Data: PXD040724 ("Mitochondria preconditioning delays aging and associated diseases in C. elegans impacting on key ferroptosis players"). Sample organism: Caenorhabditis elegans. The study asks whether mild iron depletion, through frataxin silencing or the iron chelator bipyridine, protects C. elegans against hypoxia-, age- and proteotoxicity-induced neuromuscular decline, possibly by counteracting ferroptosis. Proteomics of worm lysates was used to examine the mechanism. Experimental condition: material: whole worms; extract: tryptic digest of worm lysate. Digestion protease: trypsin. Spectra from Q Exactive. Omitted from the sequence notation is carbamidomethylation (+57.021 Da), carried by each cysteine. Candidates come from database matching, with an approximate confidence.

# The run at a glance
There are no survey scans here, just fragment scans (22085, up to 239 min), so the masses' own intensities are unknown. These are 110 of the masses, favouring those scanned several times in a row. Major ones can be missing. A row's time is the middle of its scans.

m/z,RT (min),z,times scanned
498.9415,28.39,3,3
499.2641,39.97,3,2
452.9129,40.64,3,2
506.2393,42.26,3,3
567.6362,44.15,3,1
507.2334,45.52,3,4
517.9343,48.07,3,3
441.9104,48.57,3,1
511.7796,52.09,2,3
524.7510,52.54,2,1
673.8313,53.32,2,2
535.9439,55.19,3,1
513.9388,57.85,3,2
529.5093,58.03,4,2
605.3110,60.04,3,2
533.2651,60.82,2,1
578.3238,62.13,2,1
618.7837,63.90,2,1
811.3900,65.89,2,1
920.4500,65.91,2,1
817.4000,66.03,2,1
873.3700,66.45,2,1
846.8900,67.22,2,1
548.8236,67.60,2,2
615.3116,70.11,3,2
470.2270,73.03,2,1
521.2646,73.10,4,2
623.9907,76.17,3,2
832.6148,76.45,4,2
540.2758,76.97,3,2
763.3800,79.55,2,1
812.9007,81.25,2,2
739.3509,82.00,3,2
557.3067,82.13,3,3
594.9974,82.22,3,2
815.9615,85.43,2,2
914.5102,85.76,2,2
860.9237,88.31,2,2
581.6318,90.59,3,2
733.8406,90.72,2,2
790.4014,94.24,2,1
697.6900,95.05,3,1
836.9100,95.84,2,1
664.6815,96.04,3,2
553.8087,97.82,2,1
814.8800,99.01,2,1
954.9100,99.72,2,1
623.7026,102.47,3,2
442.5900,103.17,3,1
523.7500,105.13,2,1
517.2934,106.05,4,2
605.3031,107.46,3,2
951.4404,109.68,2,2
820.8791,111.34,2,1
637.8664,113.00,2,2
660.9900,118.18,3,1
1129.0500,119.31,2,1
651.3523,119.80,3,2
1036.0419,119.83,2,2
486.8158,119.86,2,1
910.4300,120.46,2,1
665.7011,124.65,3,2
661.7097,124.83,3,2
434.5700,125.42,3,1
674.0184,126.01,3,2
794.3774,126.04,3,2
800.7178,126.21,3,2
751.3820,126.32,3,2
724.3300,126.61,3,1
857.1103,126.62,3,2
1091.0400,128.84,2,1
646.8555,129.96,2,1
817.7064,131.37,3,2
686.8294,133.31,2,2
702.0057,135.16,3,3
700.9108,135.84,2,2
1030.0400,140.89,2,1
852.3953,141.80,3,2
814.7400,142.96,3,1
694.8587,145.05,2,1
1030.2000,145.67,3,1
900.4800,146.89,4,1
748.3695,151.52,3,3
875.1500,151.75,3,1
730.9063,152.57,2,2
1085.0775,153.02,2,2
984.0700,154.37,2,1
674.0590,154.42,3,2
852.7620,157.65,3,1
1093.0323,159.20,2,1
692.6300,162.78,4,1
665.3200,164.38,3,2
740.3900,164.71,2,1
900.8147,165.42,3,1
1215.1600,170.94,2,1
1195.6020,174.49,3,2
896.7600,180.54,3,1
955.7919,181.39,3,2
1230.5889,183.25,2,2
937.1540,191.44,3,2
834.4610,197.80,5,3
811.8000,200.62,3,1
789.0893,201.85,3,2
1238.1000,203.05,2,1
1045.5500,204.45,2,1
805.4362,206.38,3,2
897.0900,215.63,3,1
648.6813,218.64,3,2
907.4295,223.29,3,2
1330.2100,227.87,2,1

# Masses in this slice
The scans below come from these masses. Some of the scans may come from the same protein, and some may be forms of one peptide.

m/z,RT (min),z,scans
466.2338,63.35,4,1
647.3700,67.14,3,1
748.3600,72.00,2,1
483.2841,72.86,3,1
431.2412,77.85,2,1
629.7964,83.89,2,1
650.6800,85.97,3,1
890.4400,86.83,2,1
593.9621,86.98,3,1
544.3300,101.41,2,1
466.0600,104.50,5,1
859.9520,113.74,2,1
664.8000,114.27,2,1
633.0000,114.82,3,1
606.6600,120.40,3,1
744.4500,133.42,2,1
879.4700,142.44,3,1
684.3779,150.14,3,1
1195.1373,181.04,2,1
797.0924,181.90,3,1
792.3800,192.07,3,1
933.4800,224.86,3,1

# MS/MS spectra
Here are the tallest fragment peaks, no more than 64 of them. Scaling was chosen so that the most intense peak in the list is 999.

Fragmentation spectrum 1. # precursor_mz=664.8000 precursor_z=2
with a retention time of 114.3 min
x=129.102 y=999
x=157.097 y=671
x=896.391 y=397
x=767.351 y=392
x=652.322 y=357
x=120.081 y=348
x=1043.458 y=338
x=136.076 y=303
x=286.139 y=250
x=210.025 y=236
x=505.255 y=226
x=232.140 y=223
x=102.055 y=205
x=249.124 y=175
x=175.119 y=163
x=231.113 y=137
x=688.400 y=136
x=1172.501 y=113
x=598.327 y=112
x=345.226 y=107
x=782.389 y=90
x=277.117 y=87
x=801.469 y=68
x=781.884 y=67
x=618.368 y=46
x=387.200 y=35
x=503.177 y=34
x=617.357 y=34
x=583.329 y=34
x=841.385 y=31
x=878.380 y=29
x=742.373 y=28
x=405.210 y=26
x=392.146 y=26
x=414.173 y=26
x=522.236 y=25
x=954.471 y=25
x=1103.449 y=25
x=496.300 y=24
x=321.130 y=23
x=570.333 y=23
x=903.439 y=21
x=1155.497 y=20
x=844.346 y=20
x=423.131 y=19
Proposed sequence: GVEFEDFCLGR (0.99)
From: ATP-dependent RNA helicase cgh-1 (cgh-1, Q95YF3)
Peaks accounted for: E immonium 102.06, F immonium 120.08, a2 129.10, b2 157.10, y1 175.12, y2 232.14, internal EF-CO 249.12, internal EF 277.12, b3 286.14, y3 345.23, internal FED 392.15, internal DFC 423.13, y4 505.26, y8++ 522.24, y5 652.32, y6 767.35, y7-H2O 878.38, y7 896.39, y8 1043.46, y9 1172.50

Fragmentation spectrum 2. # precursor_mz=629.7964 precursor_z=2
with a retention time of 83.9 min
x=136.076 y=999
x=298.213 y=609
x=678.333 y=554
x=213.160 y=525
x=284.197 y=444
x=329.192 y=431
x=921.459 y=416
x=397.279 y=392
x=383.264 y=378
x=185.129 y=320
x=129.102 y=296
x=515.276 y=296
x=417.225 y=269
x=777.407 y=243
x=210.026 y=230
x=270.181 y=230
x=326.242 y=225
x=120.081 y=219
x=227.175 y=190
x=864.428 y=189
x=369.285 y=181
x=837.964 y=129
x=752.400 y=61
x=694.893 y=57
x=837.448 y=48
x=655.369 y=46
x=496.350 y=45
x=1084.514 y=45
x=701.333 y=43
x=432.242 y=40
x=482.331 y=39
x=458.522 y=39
Proposed sequence: SSYGSVYWPGR (0.99)
From: Nuclear pore complex protein Nup98-Nup96 (npp-10, G5EEH9)
Peaks accounted for: Y immonium 136.08, y3 329.19, y4 515.28, y5 678.33, y6 777.41, y7 864.43, y8 921.46, y9 1084.51

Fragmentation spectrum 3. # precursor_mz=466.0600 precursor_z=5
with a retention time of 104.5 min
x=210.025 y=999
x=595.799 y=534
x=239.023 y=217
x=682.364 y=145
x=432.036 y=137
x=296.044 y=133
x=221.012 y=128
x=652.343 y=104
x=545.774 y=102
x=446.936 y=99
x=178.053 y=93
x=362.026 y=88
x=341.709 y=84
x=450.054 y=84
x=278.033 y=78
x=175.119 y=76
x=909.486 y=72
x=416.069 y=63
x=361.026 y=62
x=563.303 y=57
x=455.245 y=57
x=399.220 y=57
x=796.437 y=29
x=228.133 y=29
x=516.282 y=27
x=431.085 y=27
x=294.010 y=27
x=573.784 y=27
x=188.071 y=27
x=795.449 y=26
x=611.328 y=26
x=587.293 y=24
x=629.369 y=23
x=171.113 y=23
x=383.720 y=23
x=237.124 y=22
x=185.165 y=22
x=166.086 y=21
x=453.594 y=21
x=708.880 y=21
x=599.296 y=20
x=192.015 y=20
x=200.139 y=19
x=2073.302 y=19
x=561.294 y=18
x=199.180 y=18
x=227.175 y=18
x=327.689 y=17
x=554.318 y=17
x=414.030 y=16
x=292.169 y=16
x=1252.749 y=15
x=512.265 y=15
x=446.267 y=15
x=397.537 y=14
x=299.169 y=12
Proposed sequence: FGHLGVAINLITYEDRHTLR at M+1 (0.98)
From: ATP-dependent RNA helicase cgh-1 (cgh-1, Q95YF3)
Peaks accounted for: y1 175.12, internal GVA 228.13, internal AIN 299.17, y5++ 341.71, y9+++ 397.54, y6++ 399.22, b4 455.25, b5 512.27, y9-NH3++ 587.29, y9++ 595.80, b6 611.33, y10++ 652.34, b7 682.36, y11++ 708.88, b8 795.45, b9 909.49

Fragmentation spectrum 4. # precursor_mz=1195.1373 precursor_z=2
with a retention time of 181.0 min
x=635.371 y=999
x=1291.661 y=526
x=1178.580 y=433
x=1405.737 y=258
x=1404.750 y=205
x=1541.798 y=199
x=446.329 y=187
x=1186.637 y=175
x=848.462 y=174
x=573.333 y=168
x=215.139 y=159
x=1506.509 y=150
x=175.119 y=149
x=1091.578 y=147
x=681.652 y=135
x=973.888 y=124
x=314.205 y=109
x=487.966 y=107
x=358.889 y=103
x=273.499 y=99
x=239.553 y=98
Proposed sequence: TLVLDEADKLLSQDFQGILDR (0.90)
From: ATP-dependent RNA helicase cgh-1 (cgh-1, Q95YF3)
Peaks accounted for: y1 175.12, b2 215.14, b3 314.21, y5 573.33, y7 848.46, y10 1178.58, parent-NH3++ 1186.64, y11 1291.66, y12 1404.75, b14 1541.80

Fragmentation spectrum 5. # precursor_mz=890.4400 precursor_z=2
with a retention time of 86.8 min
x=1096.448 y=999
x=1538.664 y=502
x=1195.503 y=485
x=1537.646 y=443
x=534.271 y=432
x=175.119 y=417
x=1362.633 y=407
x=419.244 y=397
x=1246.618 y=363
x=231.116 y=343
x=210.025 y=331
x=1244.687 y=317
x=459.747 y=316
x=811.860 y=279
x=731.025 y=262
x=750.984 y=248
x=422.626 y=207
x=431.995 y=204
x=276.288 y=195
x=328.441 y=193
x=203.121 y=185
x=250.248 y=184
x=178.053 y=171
Proposed sequence: VMVTTGGTDLRDDIMR (0.90)
From: ATP-dependent RNA helicase cgh-1 (cgh-1, Q95YF3)
Peaks accounted for: y1 175.12, a2 203.12, b2 231.12, y3 419.24, y4 534.27, b12 1246.62

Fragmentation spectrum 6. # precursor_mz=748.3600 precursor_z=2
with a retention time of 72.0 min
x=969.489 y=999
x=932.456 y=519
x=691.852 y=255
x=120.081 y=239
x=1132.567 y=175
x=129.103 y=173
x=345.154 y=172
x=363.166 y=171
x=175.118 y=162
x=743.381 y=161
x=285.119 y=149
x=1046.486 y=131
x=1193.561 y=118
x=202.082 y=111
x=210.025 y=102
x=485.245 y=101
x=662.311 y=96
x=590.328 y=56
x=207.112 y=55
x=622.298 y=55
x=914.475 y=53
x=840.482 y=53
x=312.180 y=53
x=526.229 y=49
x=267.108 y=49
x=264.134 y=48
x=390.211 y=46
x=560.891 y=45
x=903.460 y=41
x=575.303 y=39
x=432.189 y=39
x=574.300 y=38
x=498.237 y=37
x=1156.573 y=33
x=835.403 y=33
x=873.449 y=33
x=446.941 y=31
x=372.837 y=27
Proposed sequence: NSTFNPNMSLTNR (0.90)
From: Nuclear pore complex protein Nup98-Nup96 (npp-10, G5EEH9)
Peaks accounted for: F immonium 120.08, y1 175.12, b2 202.08, b3-H2O 285.12, internal TFN-H2O 345.15, internal TFN 363.17, y3 390.21, b4-H2O 432.19, y5 590.33, y7 835.40, y8 932.46, y9 1046.49, y10 1193.56

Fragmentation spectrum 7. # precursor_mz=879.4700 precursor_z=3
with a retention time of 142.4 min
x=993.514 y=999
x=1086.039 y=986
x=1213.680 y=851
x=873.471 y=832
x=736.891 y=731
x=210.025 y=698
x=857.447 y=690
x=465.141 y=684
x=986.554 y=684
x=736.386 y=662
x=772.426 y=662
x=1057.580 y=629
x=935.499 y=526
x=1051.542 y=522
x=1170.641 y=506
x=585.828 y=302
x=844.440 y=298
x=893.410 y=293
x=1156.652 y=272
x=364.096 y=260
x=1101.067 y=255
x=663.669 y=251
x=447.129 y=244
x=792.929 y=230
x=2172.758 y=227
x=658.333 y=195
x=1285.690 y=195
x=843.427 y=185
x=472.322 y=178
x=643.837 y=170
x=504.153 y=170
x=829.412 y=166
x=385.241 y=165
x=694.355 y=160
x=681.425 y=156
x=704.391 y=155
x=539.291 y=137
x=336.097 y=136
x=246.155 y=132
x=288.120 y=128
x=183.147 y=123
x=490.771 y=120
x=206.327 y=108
Proposed sequence: GWEKPSPIQEASIGVALTGQDILAR (0.90)
From: ATP-dependent RNA helicase cgh-1 (cgh-1, Q95YF3)
Peaks accounted for: y2 246.16, internal VALT 385.24, y4 472.32, y7 772.43, y8 873.47, y9 986.55, y10 1057.58, y11 1156.65, y12 1213.68

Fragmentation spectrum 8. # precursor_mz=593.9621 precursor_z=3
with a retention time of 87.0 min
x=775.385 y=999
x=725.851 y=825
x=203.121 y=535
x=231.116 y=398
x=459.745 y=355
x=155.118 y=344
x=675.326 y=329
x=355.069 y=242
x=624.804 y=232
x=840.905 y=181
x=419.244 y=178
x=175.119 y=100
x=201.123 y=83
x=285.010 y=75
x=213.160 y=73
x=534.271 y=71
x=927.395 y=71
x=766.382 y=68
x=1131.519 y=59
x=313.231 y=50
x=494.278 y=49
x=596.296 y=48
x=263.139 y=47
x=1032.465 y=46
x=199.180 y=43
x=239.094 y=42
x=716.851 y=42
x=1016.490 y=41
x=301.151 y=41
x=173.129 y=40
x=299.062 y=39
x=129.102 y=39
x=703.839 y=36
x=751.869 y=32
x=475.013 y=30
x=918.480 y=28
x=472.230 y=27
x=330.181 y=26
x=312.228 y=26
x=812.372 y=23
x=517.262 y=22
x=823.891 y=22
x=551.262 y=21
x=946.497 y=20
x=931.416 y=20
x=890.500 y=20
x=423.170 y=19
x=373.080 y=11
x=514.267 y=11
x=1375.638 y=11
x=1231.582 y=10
Same neutral mass as scan 5, in a different charge state and at about the same time. Shared peaks include that scan's b2, y1, y3 and y4.
Proposed sequence: VMVTTGGTDLRDDIMR (0.99)
From: ATP-dependent RNA helicase cgh-1 (cgh-1, Q95YF3)
Peaks accounted for: internal VT-CO 173.13, y1 175.12, internal VT 201.12, a2 203.12, b2 231.12, b3 330.18, y3 419.24, y7++ 459.75, b5-H2O 514.27, y8++ 517.26, y4 534.27, y10++ 596.30, y11++ 624.80, y12++ 675.33, y13-H2O++ 716.85, y13++ 725.85, y14-H2O++ 766.38, y14++ 775.39, y15++ 840.91, y7 918.48, y8-NH3 1016.49, y11-NH3 1231.58

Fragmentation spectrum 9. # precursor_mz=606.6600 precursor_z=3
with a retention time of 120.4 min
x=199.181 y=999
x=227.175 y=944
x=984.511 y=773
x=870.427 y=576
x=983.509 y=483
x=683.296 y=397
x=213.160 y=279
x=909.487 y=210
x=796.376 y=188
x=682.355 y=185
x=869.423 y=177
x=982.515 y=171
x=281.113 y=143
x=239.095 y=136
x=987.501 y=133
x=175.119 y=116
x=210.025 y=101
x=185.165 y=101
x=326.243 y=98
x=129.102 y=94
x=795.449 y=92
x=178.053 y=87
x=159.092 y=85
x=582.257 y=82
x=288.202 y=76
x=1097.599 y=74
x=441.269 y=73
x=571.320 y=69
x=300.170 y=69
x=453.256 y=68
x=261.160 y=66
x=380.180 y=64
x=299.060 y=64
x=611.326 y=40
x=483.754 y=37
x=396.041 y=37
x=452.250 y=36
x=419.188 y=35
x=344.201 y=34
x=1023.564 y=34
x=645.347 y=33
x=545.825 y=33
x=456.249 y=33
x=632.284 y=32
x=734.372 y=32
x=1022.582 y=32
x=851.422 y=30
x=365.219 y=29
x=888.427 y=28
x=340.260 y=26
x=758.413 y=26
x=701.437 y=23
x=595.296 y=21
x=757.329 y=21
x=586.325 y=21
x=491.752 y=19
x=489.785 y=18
Proposed sequence: FGHLGVAINLITYEDR (0.99)
From: ATP-dependent RNA helicase cgh-1 (cgh-1, Q95YF3)
Peaks accounted for: y1 175.12, y3 419.19, y4 582.26, b6 611.33, y11-NH3++ 645.35, b7 682.36, y5 683.30, b8 795.45, y6 796.38, b9 909.49, b10 1022.58

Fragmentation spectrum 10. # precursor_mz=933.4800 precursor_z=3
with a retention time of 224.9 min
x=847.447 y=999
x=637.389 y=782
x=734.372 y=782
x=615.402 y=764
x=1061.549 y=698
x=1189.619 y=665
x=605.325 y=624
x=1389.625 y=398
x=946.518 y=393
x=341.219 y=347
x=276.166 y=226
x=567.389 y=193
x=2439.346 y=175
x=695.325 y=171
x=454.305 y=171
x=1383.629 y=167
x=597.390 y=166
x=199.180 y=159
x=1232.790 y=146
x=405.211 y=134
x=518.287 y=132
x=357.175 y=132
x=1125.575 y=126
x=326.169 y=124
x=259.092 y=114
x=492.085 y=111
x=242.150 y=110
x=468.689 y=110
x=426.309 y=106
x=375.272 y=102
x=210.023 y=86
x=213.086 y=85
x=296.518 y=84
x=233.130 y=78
Proposed sequence: LINLIENDAEEELLQDVLESLETR (0.99)
From: Nuclear pore complex protein Nup98-Nup96 (npp-10, G5EEH9)
Peaks accounted for: a2 199.18, internal LQ 242.15, internal EE 259.09, y2 276.17, b3 341.22, internal IEN 357.18, y3 405.21, a4 426.31, b4 454.31, y4 518.29, b5 567.39, y5 605.33, y6 734.37, y7 847.45, y8 946.52, y9 1061.55, b10 1125.58, y10 1189.62

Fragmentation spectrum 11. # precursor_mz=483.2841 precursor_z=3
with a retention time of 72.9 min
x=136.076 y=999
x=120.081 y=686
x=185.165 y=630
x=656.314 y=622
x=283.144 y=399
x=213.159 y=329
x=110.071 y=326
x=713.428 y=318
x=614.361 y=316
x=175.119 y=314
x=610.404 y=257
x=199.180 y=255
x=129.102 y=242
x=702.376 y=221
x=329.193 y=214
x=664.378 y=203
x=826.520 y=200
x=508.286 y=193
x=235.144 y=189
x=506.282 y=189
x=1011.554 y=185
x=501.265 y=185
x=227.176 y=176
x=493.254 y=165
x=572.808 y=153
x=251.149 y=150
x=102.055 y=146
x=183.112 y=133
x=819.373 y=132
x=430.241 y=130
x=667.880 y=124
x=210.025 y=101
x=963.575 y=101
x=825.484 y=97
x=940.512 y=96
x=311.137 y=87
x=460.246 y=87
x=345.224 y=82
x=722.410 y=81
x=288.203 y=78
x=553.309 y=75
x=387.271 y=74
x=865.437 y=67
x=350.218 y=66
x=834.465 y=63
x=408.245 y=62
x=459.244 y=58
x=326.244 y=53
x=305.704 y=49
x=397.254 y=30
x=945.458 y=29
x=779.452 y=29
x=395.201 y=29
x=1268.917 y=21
Proposed sequence: LNGTVHLVIATPGR (0.99)
From: ATP-dependent RNA helicase cgh-1 (cgh-1, Q95YF3)
Peaks accounted for: H immonium 110.07, y1 175.12, y3 329.19, y4 430.24, y6 614.36, y13++ 667.88, y7 713.43, y8 826.52, y9 963.58

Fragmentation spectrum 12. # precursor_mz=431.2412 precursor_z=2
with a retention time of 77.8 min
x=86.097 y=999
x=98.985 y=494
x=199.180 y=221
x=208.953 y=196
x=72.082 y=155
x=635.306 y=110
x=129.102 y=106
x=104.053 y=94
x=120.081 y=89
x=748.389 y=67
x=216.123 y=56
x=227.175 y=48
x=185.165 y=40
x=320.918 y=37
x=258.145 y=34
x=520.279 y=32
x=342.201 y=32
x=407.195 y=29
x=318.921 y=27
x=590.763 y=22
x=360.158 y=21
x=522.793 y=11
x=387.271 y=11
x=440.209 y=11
Proposed sequence: ILDLMEK (0.99)
From: ATP-dependent RNA helicase cgh-1 (cgh-1, Q95YF3)
Peaks accounted for: L/I immonium 86.10, M immonium 104.05, y1-H2O 129.10, a2 199.18, b2 227.18, y2-H2O 258.15, b3 342.20, internal DLM 360.16, y3 407.20, y4 520.28, y5 635.31, y6 748.39

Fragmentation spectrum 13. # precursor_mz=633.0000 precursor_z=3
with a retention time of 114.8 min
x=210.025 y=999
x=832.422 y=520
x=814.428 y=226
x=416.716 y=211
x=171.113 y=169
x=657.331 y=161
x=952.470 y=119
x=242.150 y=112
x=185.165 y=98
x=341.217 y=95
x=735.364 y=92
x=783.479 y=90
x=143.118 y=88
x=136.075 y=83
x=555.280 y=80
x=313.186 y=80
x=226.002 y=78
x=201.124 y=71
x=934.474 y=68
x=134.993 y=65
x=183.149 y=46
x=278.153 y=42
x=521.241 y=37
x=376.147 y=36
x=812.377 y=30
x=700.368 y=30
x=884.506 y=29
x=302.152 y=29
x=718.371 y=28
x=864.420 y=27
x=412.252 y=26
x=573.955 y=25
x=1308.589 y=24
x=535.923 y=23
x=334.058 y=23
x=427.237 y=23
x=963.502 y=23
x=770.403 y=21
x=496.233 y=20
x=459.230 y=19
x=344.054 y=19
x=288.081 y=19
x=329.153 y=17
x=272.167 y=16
Proposed sequence: LTKPDYFSLPTINEMK (0.90)
From: Nuclear pore complex protein Nup98-Nup96 (npp-10, G5EEH9)
Peaks accounted for: Y immonium 136.08, y2 278.15, internal PDY 376.15, y7++ 416.72, y4 521.24, internal PTINE 555.28, b6-H2O 700.37, b6 718.37, y6 735.36, y7-H2O 814.43, y7 832.42, b8-H2O 934.47, b8 952.47

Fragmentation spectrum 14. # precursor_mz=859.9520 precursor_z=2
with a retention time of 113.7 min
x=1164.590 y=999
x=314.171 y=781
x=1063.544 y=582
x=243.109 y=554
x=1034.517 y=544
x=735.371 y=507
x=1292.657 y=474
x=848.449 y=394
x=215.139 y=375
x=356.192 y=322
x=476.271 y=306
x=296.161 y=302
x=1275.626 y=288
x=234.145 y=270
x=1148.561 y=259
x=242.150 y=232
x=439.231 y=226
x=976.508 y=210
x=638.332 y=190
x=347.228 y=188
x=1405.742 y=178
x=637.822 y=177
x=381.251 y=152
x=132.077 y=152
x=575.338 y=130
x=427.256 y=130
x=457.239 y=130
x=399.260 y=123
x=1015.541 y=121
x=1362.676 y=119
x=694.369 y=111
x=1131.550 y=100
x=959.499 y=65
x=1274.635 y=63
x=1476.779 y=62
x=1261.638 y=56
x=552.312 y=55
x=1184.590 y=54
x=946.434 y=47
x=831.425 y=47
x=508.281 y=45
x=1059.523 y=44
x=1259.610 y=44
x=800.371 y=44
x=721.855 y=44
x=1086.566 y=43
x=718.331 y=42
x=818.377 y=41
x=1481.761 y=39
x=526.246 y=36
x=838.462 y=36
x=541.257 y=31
Proposed sequence: ELALQTSQICVELSK (0.99)
From: ATP-dependent RNA helicase cgh-1 (cgh-1, Q95YF3)
Peaks accounted for: a2 215.14, y2 234.15, internal LQ 242.15, b3-H2O 296.16, b3 314.17, y3 347.23, a4 399.26, b4 427.26, y4 476.27, y5 575.34, y11-H2O++ 637.82, y12-H2O++ 694.37, y6 735.37, y7-NH3 831.43, y7 848.45, y8 976.51, y9 1063.54, y10 1164.59, y11-H2O 1274.64, y11-NH3 1275.63, y11 1292.66, y12 1405.74, y13 1476.78

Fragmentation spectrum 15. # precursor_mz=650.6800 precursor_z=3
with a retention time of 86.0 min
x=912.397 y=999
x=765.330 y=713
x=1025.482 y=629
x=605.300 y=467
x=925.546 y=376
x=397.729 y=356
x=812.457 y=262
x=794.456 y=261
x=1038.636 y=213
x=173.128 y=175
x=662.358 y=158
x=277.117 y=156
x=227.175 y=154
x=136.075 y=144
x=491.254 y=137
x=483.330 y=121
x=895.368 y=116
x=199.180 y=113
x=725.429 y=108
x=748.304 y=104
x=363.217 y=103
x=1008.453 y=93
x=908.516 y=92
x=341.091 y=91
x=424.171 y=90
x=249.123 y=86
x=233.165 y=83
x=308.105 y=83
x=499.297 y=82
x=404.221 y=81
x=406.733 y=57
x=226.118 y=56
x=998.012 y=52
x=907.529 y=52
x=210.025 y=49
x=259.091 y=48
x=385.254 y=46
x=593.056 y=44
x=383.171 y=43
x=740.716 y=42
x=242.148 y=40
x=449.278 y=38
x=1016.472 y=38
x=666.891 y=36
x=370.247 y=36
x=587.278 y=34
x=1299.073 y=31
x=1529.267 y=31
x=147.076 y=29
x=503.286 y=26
Proposed sequence: KLQINQSIIFCNSTQR (0.99)
From: ATP-dependent RNA helicase cgh-1 (cgh-1, Q95YF3)
Peaks accounted for: internal II-CO 199.18, internal II 227.18, b4-H2O++ 233.17, internal LQ 242.15, internal FC 308.11, b6++ 363.22, b3 370.25, y6++ 383.17, b7-H2O++ 397.73, y3 404.22, b7++ 406.73, b4 483.33, y4 491.25, y5-H2O 587.28, y5 605.30, b6 725.43, y6-NH3 748.30, y6 765.33, b7-H2O 794.46, b7 812.46, y7-NH3 895.37, b8-H2O 907.53, b8-NH3 908.52, y7 912.40, b8 925.55, y8-NH3 1008.45, y8 1025.48, b9 1038.64

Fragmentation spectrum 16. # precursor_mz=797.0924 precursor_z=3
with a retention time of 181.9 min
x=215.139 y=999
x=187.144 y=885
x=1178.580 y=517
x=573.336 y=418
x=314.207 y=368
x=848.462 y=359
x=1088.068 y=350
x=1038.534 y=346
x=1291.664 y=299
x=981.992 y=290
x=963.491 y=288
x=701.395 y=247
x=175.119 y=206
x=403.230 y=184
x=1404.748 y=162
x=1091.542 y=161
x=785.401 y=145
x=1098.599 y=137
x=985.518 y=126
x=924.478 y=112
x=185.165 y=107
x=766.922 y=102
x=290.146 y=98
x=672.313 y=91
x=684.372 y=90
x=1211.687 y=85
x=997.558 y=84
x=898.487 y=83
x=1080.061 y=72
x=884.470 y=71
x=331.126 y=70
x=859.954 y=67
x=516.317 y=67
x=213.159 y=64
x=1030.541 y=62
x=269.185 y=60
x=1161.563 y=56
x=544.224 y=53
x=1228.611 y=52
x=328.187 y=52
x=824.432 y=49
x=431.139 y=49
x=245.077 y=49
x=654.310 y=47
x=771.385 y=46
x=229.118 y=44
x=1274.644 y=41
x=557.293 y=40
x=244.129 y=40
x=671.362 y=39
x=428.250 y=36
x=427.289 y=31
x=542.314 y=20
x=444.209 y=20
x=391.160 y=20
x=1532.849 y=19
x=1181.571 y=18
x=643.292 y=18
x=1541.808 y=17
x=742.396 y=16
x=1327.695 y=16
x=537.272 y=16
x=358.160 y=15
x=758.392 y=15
The same neutral mass as scan 4, at another charge. Recurring here: scan 4's b3, b14, y1, y5, y7, y10, y11 and y12.
Proposed sequence: TLVLDEADKLLSQDFQGILDR (0.99)
From: ATP-dependent RNA helicase cgh-1 (cgh-1, Q95YF3)
Peaks accounted for: y1 175.12, internal LV-CO 185.17, a2 187.14, internal LV 213.16, b2 215.14, internal LD 229.12, internal DK 244.13, internal DE 245.08, y2 290.15, b3 314.21, internal VLD 328.19, internal SQD 331.13, internal LDE 358.16, internal QDF 391.16, y3 403.23, b4 427.29, internal ADKL 428.25, internal DEAD 431.14, internal EADK 444.21, y4 516.32, y9-H2O++ 537.27, b5 542.31, y5 573.34, b6 671.36, y6-NH3 684.37, y6 701.40, b7 742.40, y13++ 766.92, y14++ 824.43, y7 848.46, y15++ 859.95, y16++ 924.48, y8 963.49, y17++ 981.99, b9 985.52, y18++ 1038.53, y19++ 1088.07, y9 1091.54, b10 1098.60, y10-NH3 1161.56, y10 1178.58, b11 1211.69, y11-NH3 1274.64, y11 1291.66, y12 1404.75, y13 1532.85, b14 1541.81

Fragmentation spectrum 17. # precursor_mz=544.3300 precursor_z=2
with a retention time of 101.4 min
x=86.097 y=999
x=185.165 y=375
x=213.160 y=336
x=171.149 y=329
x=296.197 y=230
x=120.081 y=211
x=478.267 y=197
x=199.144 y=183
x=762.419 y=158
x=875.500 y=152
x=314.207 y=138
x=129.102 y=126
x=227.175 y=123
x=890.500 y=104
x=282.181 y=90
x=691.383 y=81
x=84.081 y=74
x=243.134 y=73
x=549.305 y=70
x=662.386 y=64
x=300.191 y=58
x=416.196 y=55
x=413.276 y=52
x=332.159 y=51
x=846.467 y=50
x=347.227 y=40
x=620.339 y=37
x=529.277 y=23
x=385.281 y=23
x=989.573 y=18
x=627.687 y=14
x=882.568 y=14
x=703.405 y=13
Proposed sequence: VLIAACILSK (0.99)
From: Probable coatomer subunit delta (copd-1, Q09236)
Peaks accounted for: K-NH3 immonium 84.08, L/I immonium 86.10, y1-H2O 129.10, a2 185.17, b2 213.16, internal LI 227.18, internal ILS-H2O 296.20, internal ILS 314.21, y3 347.23, internal IAAC 416.20, y5 620.34, y6 691.38, y7 762.42, y8 875.50

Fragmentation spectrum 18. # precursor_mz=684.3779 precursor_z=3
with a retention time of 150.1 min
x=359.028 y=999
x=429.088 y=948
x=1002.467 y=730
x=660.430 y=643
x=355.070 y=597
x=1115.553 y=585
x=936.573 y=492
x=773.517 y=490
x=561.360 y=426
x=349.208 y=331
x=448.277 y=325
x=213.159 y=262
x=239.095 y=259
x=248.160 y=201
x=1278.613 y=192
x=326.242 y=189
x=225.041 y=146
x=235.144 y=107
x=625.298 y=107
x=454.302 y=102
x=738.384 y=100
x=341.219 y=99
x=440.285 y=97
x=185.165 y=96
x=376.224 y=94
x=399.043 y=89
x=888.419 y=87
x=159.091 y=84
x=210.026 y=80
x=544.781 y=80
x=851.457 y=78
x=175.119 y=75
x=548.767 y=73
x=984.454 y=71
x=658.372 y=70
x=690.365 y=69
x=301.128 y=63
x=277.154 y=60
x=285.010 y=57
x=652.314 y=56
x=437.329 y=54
Proposed sequence: YVYHPLDNIYLVLVTTK (0.99)
From: Probable coatomer subunit delta (copd-1, Q09236)
Peaks accounted for: internal LV-CO 185.17, internal LV 213.16, a2 235.14, y2 248.16, internal IY 277.15, internal YH 301.13, internal LVL 326.24, y3 349.21, internal YLV 376.22, y4 448.28, y5 561.36, y6 660.43, y7 773.52, b7 888.42, y8 936.57, b8-H2O 984.45, b8 1002.47, b9 1115.55, b10 1278.61

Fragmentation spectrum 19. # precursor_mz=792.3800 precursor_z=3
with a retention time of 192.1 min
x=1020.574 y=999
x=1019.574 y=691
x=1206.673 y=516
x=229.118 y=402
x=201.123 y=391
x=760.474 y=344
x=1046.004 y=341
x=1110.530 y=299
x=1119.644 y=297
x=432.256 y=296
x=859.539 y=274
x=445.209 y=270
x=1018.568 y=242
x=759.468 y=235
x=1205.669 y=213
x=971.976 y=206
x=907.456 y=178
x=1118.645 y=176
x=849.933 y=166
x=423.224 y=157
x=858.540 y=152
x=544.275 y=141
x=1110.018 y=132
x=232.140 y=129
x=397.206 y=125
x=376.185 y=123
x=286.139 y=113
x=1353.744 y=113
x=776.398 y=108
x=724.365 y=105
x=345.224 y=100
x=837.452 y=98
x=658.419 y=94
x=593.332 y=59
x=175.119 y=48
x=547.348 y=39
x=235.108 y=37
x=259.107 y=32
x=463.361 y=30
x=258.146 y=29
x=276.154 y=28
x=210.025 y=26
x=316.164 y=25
Proposed sequence: GVEFEDFCLGRDLLMGIFEK (0.90)
From: ATP-dependent RNA helicase cgh-1 (cgh-1, Q95YF3)
Peaks accounted for: a3 258.15, y2 276.15, b3 286.14, y3 423.22, y5 593.33, y6 724.37, y13++ 776.40, y7 837.45, y14++ 849.93, y15++ 907.46, y16++ 971.98, y18++ 1110.02

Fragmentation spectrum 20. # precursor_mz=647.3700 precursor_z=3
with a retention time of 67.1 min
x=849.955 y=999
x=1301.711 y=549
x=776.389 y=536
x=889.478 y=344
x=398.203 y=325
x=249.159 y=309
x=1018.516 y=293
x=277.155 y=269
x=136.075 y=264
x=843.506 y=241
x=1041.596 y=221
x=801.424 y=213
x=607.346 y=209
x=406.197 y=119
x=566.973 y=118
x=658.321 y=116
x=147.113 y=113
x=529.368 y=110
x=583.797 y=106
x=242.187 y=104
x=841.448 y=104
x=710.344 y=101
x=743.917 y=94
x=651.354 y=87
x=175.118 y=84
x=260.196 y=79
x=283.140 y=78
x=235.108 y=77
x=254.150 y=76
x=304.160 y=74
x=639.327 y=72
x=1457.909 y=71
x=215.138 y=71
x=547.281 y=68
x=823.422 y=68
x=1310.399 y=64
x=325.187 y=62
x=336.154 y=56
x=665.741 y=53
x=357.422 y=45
Proposed sequence: IKPN(deam)GKPYPVNSDVGILK (0.90)
From: Probable coatomer subunit delta (copd-1, Q09236)
Peaks accounted for: Y immonium 136.08, y1 147.11, b2 242.19, y2 260.20, internal KPN(deam)G 398.20, y5 529.37, y16+++ 566.97, y12++ 651.35, internal PN(deam)GKPY 658.32, y14++ 743.92, y15++ 801.42, y16-NH3++ 841.45, y16++ 849.96, y10 1041.60, y12 1301.71

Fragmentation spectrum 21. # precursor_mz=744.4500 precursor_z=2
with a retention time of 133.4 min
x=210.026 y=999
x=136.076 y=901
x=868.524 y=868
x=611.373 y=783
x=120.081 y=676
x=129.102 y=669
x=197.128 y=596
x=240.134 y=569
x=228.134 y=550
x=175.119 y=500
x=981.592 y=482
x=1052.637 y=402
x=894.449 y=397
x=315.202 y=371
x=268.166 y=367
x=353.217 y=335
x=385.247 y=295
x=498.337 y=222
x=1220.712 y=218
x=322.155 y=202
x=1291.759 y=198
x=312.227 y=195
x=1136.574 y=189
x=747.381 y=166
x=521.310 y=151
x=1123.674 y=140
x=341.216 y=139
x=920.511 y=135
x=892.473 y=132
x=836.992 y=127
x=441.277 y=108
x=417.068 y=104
Proposed sequence: VPAPAALGDVVPIIR (0.99)
From: Nuclear pore complex protein Nup98-Nup96 (npp-10, G5EEH9)
Peaks accounted for: y1 175.12, b2 197.13, internal APA 240.13, b3 268.17, internal PAAL 353.22, y4 498.34, y8 868.52, y9 981.59, y10 1052.64, y11 1123.67, y12 1220.71, y13 1291.76

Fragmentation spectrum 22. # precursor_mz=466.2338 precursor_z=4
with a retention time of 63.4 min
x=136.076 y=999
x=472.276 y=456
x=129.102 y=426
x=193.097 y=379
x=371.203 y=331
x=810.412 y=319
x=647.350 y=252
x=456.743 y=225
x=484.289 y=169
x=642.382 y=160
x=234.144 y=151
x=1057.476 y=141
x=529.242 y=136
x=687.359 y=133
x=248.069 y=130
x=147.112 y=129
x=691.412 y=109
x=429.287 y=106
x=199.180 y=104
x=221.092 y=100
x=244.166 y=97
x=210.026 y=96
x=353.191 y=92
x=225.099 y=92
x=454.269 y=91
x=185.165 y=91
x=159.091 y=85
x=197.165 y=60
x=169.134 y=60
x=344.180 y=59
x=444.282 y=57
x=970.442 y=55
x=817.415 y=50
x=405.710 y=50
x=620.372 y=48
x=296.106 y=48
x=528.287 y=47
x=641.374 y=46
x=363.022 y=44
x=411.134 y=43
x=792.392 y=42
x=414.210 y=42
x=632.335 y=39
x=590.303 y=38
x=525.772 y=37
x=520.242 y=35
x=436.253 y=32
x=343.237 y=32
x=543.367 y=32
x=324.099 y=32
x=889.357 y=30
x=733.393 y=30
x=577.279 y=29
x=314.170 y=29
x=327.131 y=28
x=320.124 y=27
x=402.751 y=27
Proposed sequence: KITEIGYSCYYIHSK (0.99)
From: ATP-dependent RNA helicase cgh-1 (cgh-1, Q95YF3)
Peaks accounted for: y1-H2O 129.10, Y immonium 136.08, y1 147.11, internal GY-CO 193.10, internal GY 221.09, internal HS 225.10, y2 234.14, internal SC 248.07, internal CY-CO 296.11, internal CY 324.10, internal YY 327.13, b3 343.24, internal ITE 344.18, y3-H2O 353.19, y3 371.20, y6++ 405.71, internal YSC 411.13, internal YIH 414.21, a4 444.28, b4-H2O 454.27, b4 472.28, y4 484.29, y8++ 529.24, internal YYIH 577.28, b6 642.38, y5 647.35, y6 810.41, y7 970.44, y8 1057.48

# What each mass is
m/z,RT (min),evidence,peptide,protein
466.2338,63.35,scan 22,KITEIGYSCYYIHSK,cgh-1
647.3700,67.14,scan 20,IKPN(deam)GKPYPVNSDVGILK,copd-1
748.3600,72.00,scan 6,NSTFNPNMSLTNR,npp-10
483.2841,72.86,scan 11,LNGTVHLVIATPGR,cgh-1
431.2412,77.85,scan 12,ILDLMEK,cgh-1
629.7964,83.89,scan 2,SSYGSVYWPGR,npp-10
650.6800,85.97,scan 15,KLQINQSIIFCNSTQR,cgh-1
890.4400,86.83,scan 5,VMVTTGGTDLRDDIMR,cgh-1
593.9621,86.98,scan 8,VMVTTGGTDLRDDIMR,cgh-1
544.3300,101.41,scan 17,VLIAACILSK,copd-1
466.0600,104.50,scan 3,FGHLGVAINLITYEDRHTLR at M+1,cgh-1
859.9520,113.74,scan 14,ELALQTSQICVELSK,cgh-1
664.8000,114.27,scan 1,GVEFEDFCLGR,cgh-1
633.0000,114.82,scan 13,LTKPDYFSLPTINEMK,npp-10
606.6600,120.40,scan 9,FGHLGVAINLITYEDR,cgh-1
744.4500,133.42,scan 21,VPAPAALGDVVPIIR,npp-10
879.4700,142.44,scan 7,GWEKPSPIQEASIGVALTGQDILAR,cgh-1
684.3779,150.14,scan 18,YVYHPLDNIYLVLVTTK,copd-1
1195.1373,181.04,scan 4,TLVLDEADKLLSQDFQGILDR,cgh-1
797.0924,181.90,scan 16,TLVLDEADKLLSQDFQGILDR,cgh-1
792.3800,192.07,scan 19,GVEFEDFCLGRDLLMGIFEK,cgh-1
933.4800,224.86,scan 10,LINLIENDAEEELLQDVLESLETR,npp-10

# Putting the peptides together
- Scans 1, 3, 4, 5, 7, 8, 9, 11, 12, 14, 15, 16, 19 and 22: 12 peptides of ATP-dependent RNA helicase cgh-1 (cgh-1, Q95YF3). These scans cover residues 42-86, 122-136, 142-178, 188-208, 277-292, 299-313 and 374-393 of its 430 residues.
- Scans 2, 6, 10, 13 and 21: 5 peptides of Nuclear pore complex protein Nup98-Nup96 (npp-10, G5EEH9). These scans cover residues 616-628, 775-790, 809-819, 983-997 and 1590-1613 of its 1678 residues.
- Scans 17, 18 and 20: 3 peptides of Probable coatomer subunit delta (copd-1, Q09236). These scans cover residues 2-11, 62-78 and 351-368 of its 515 residues.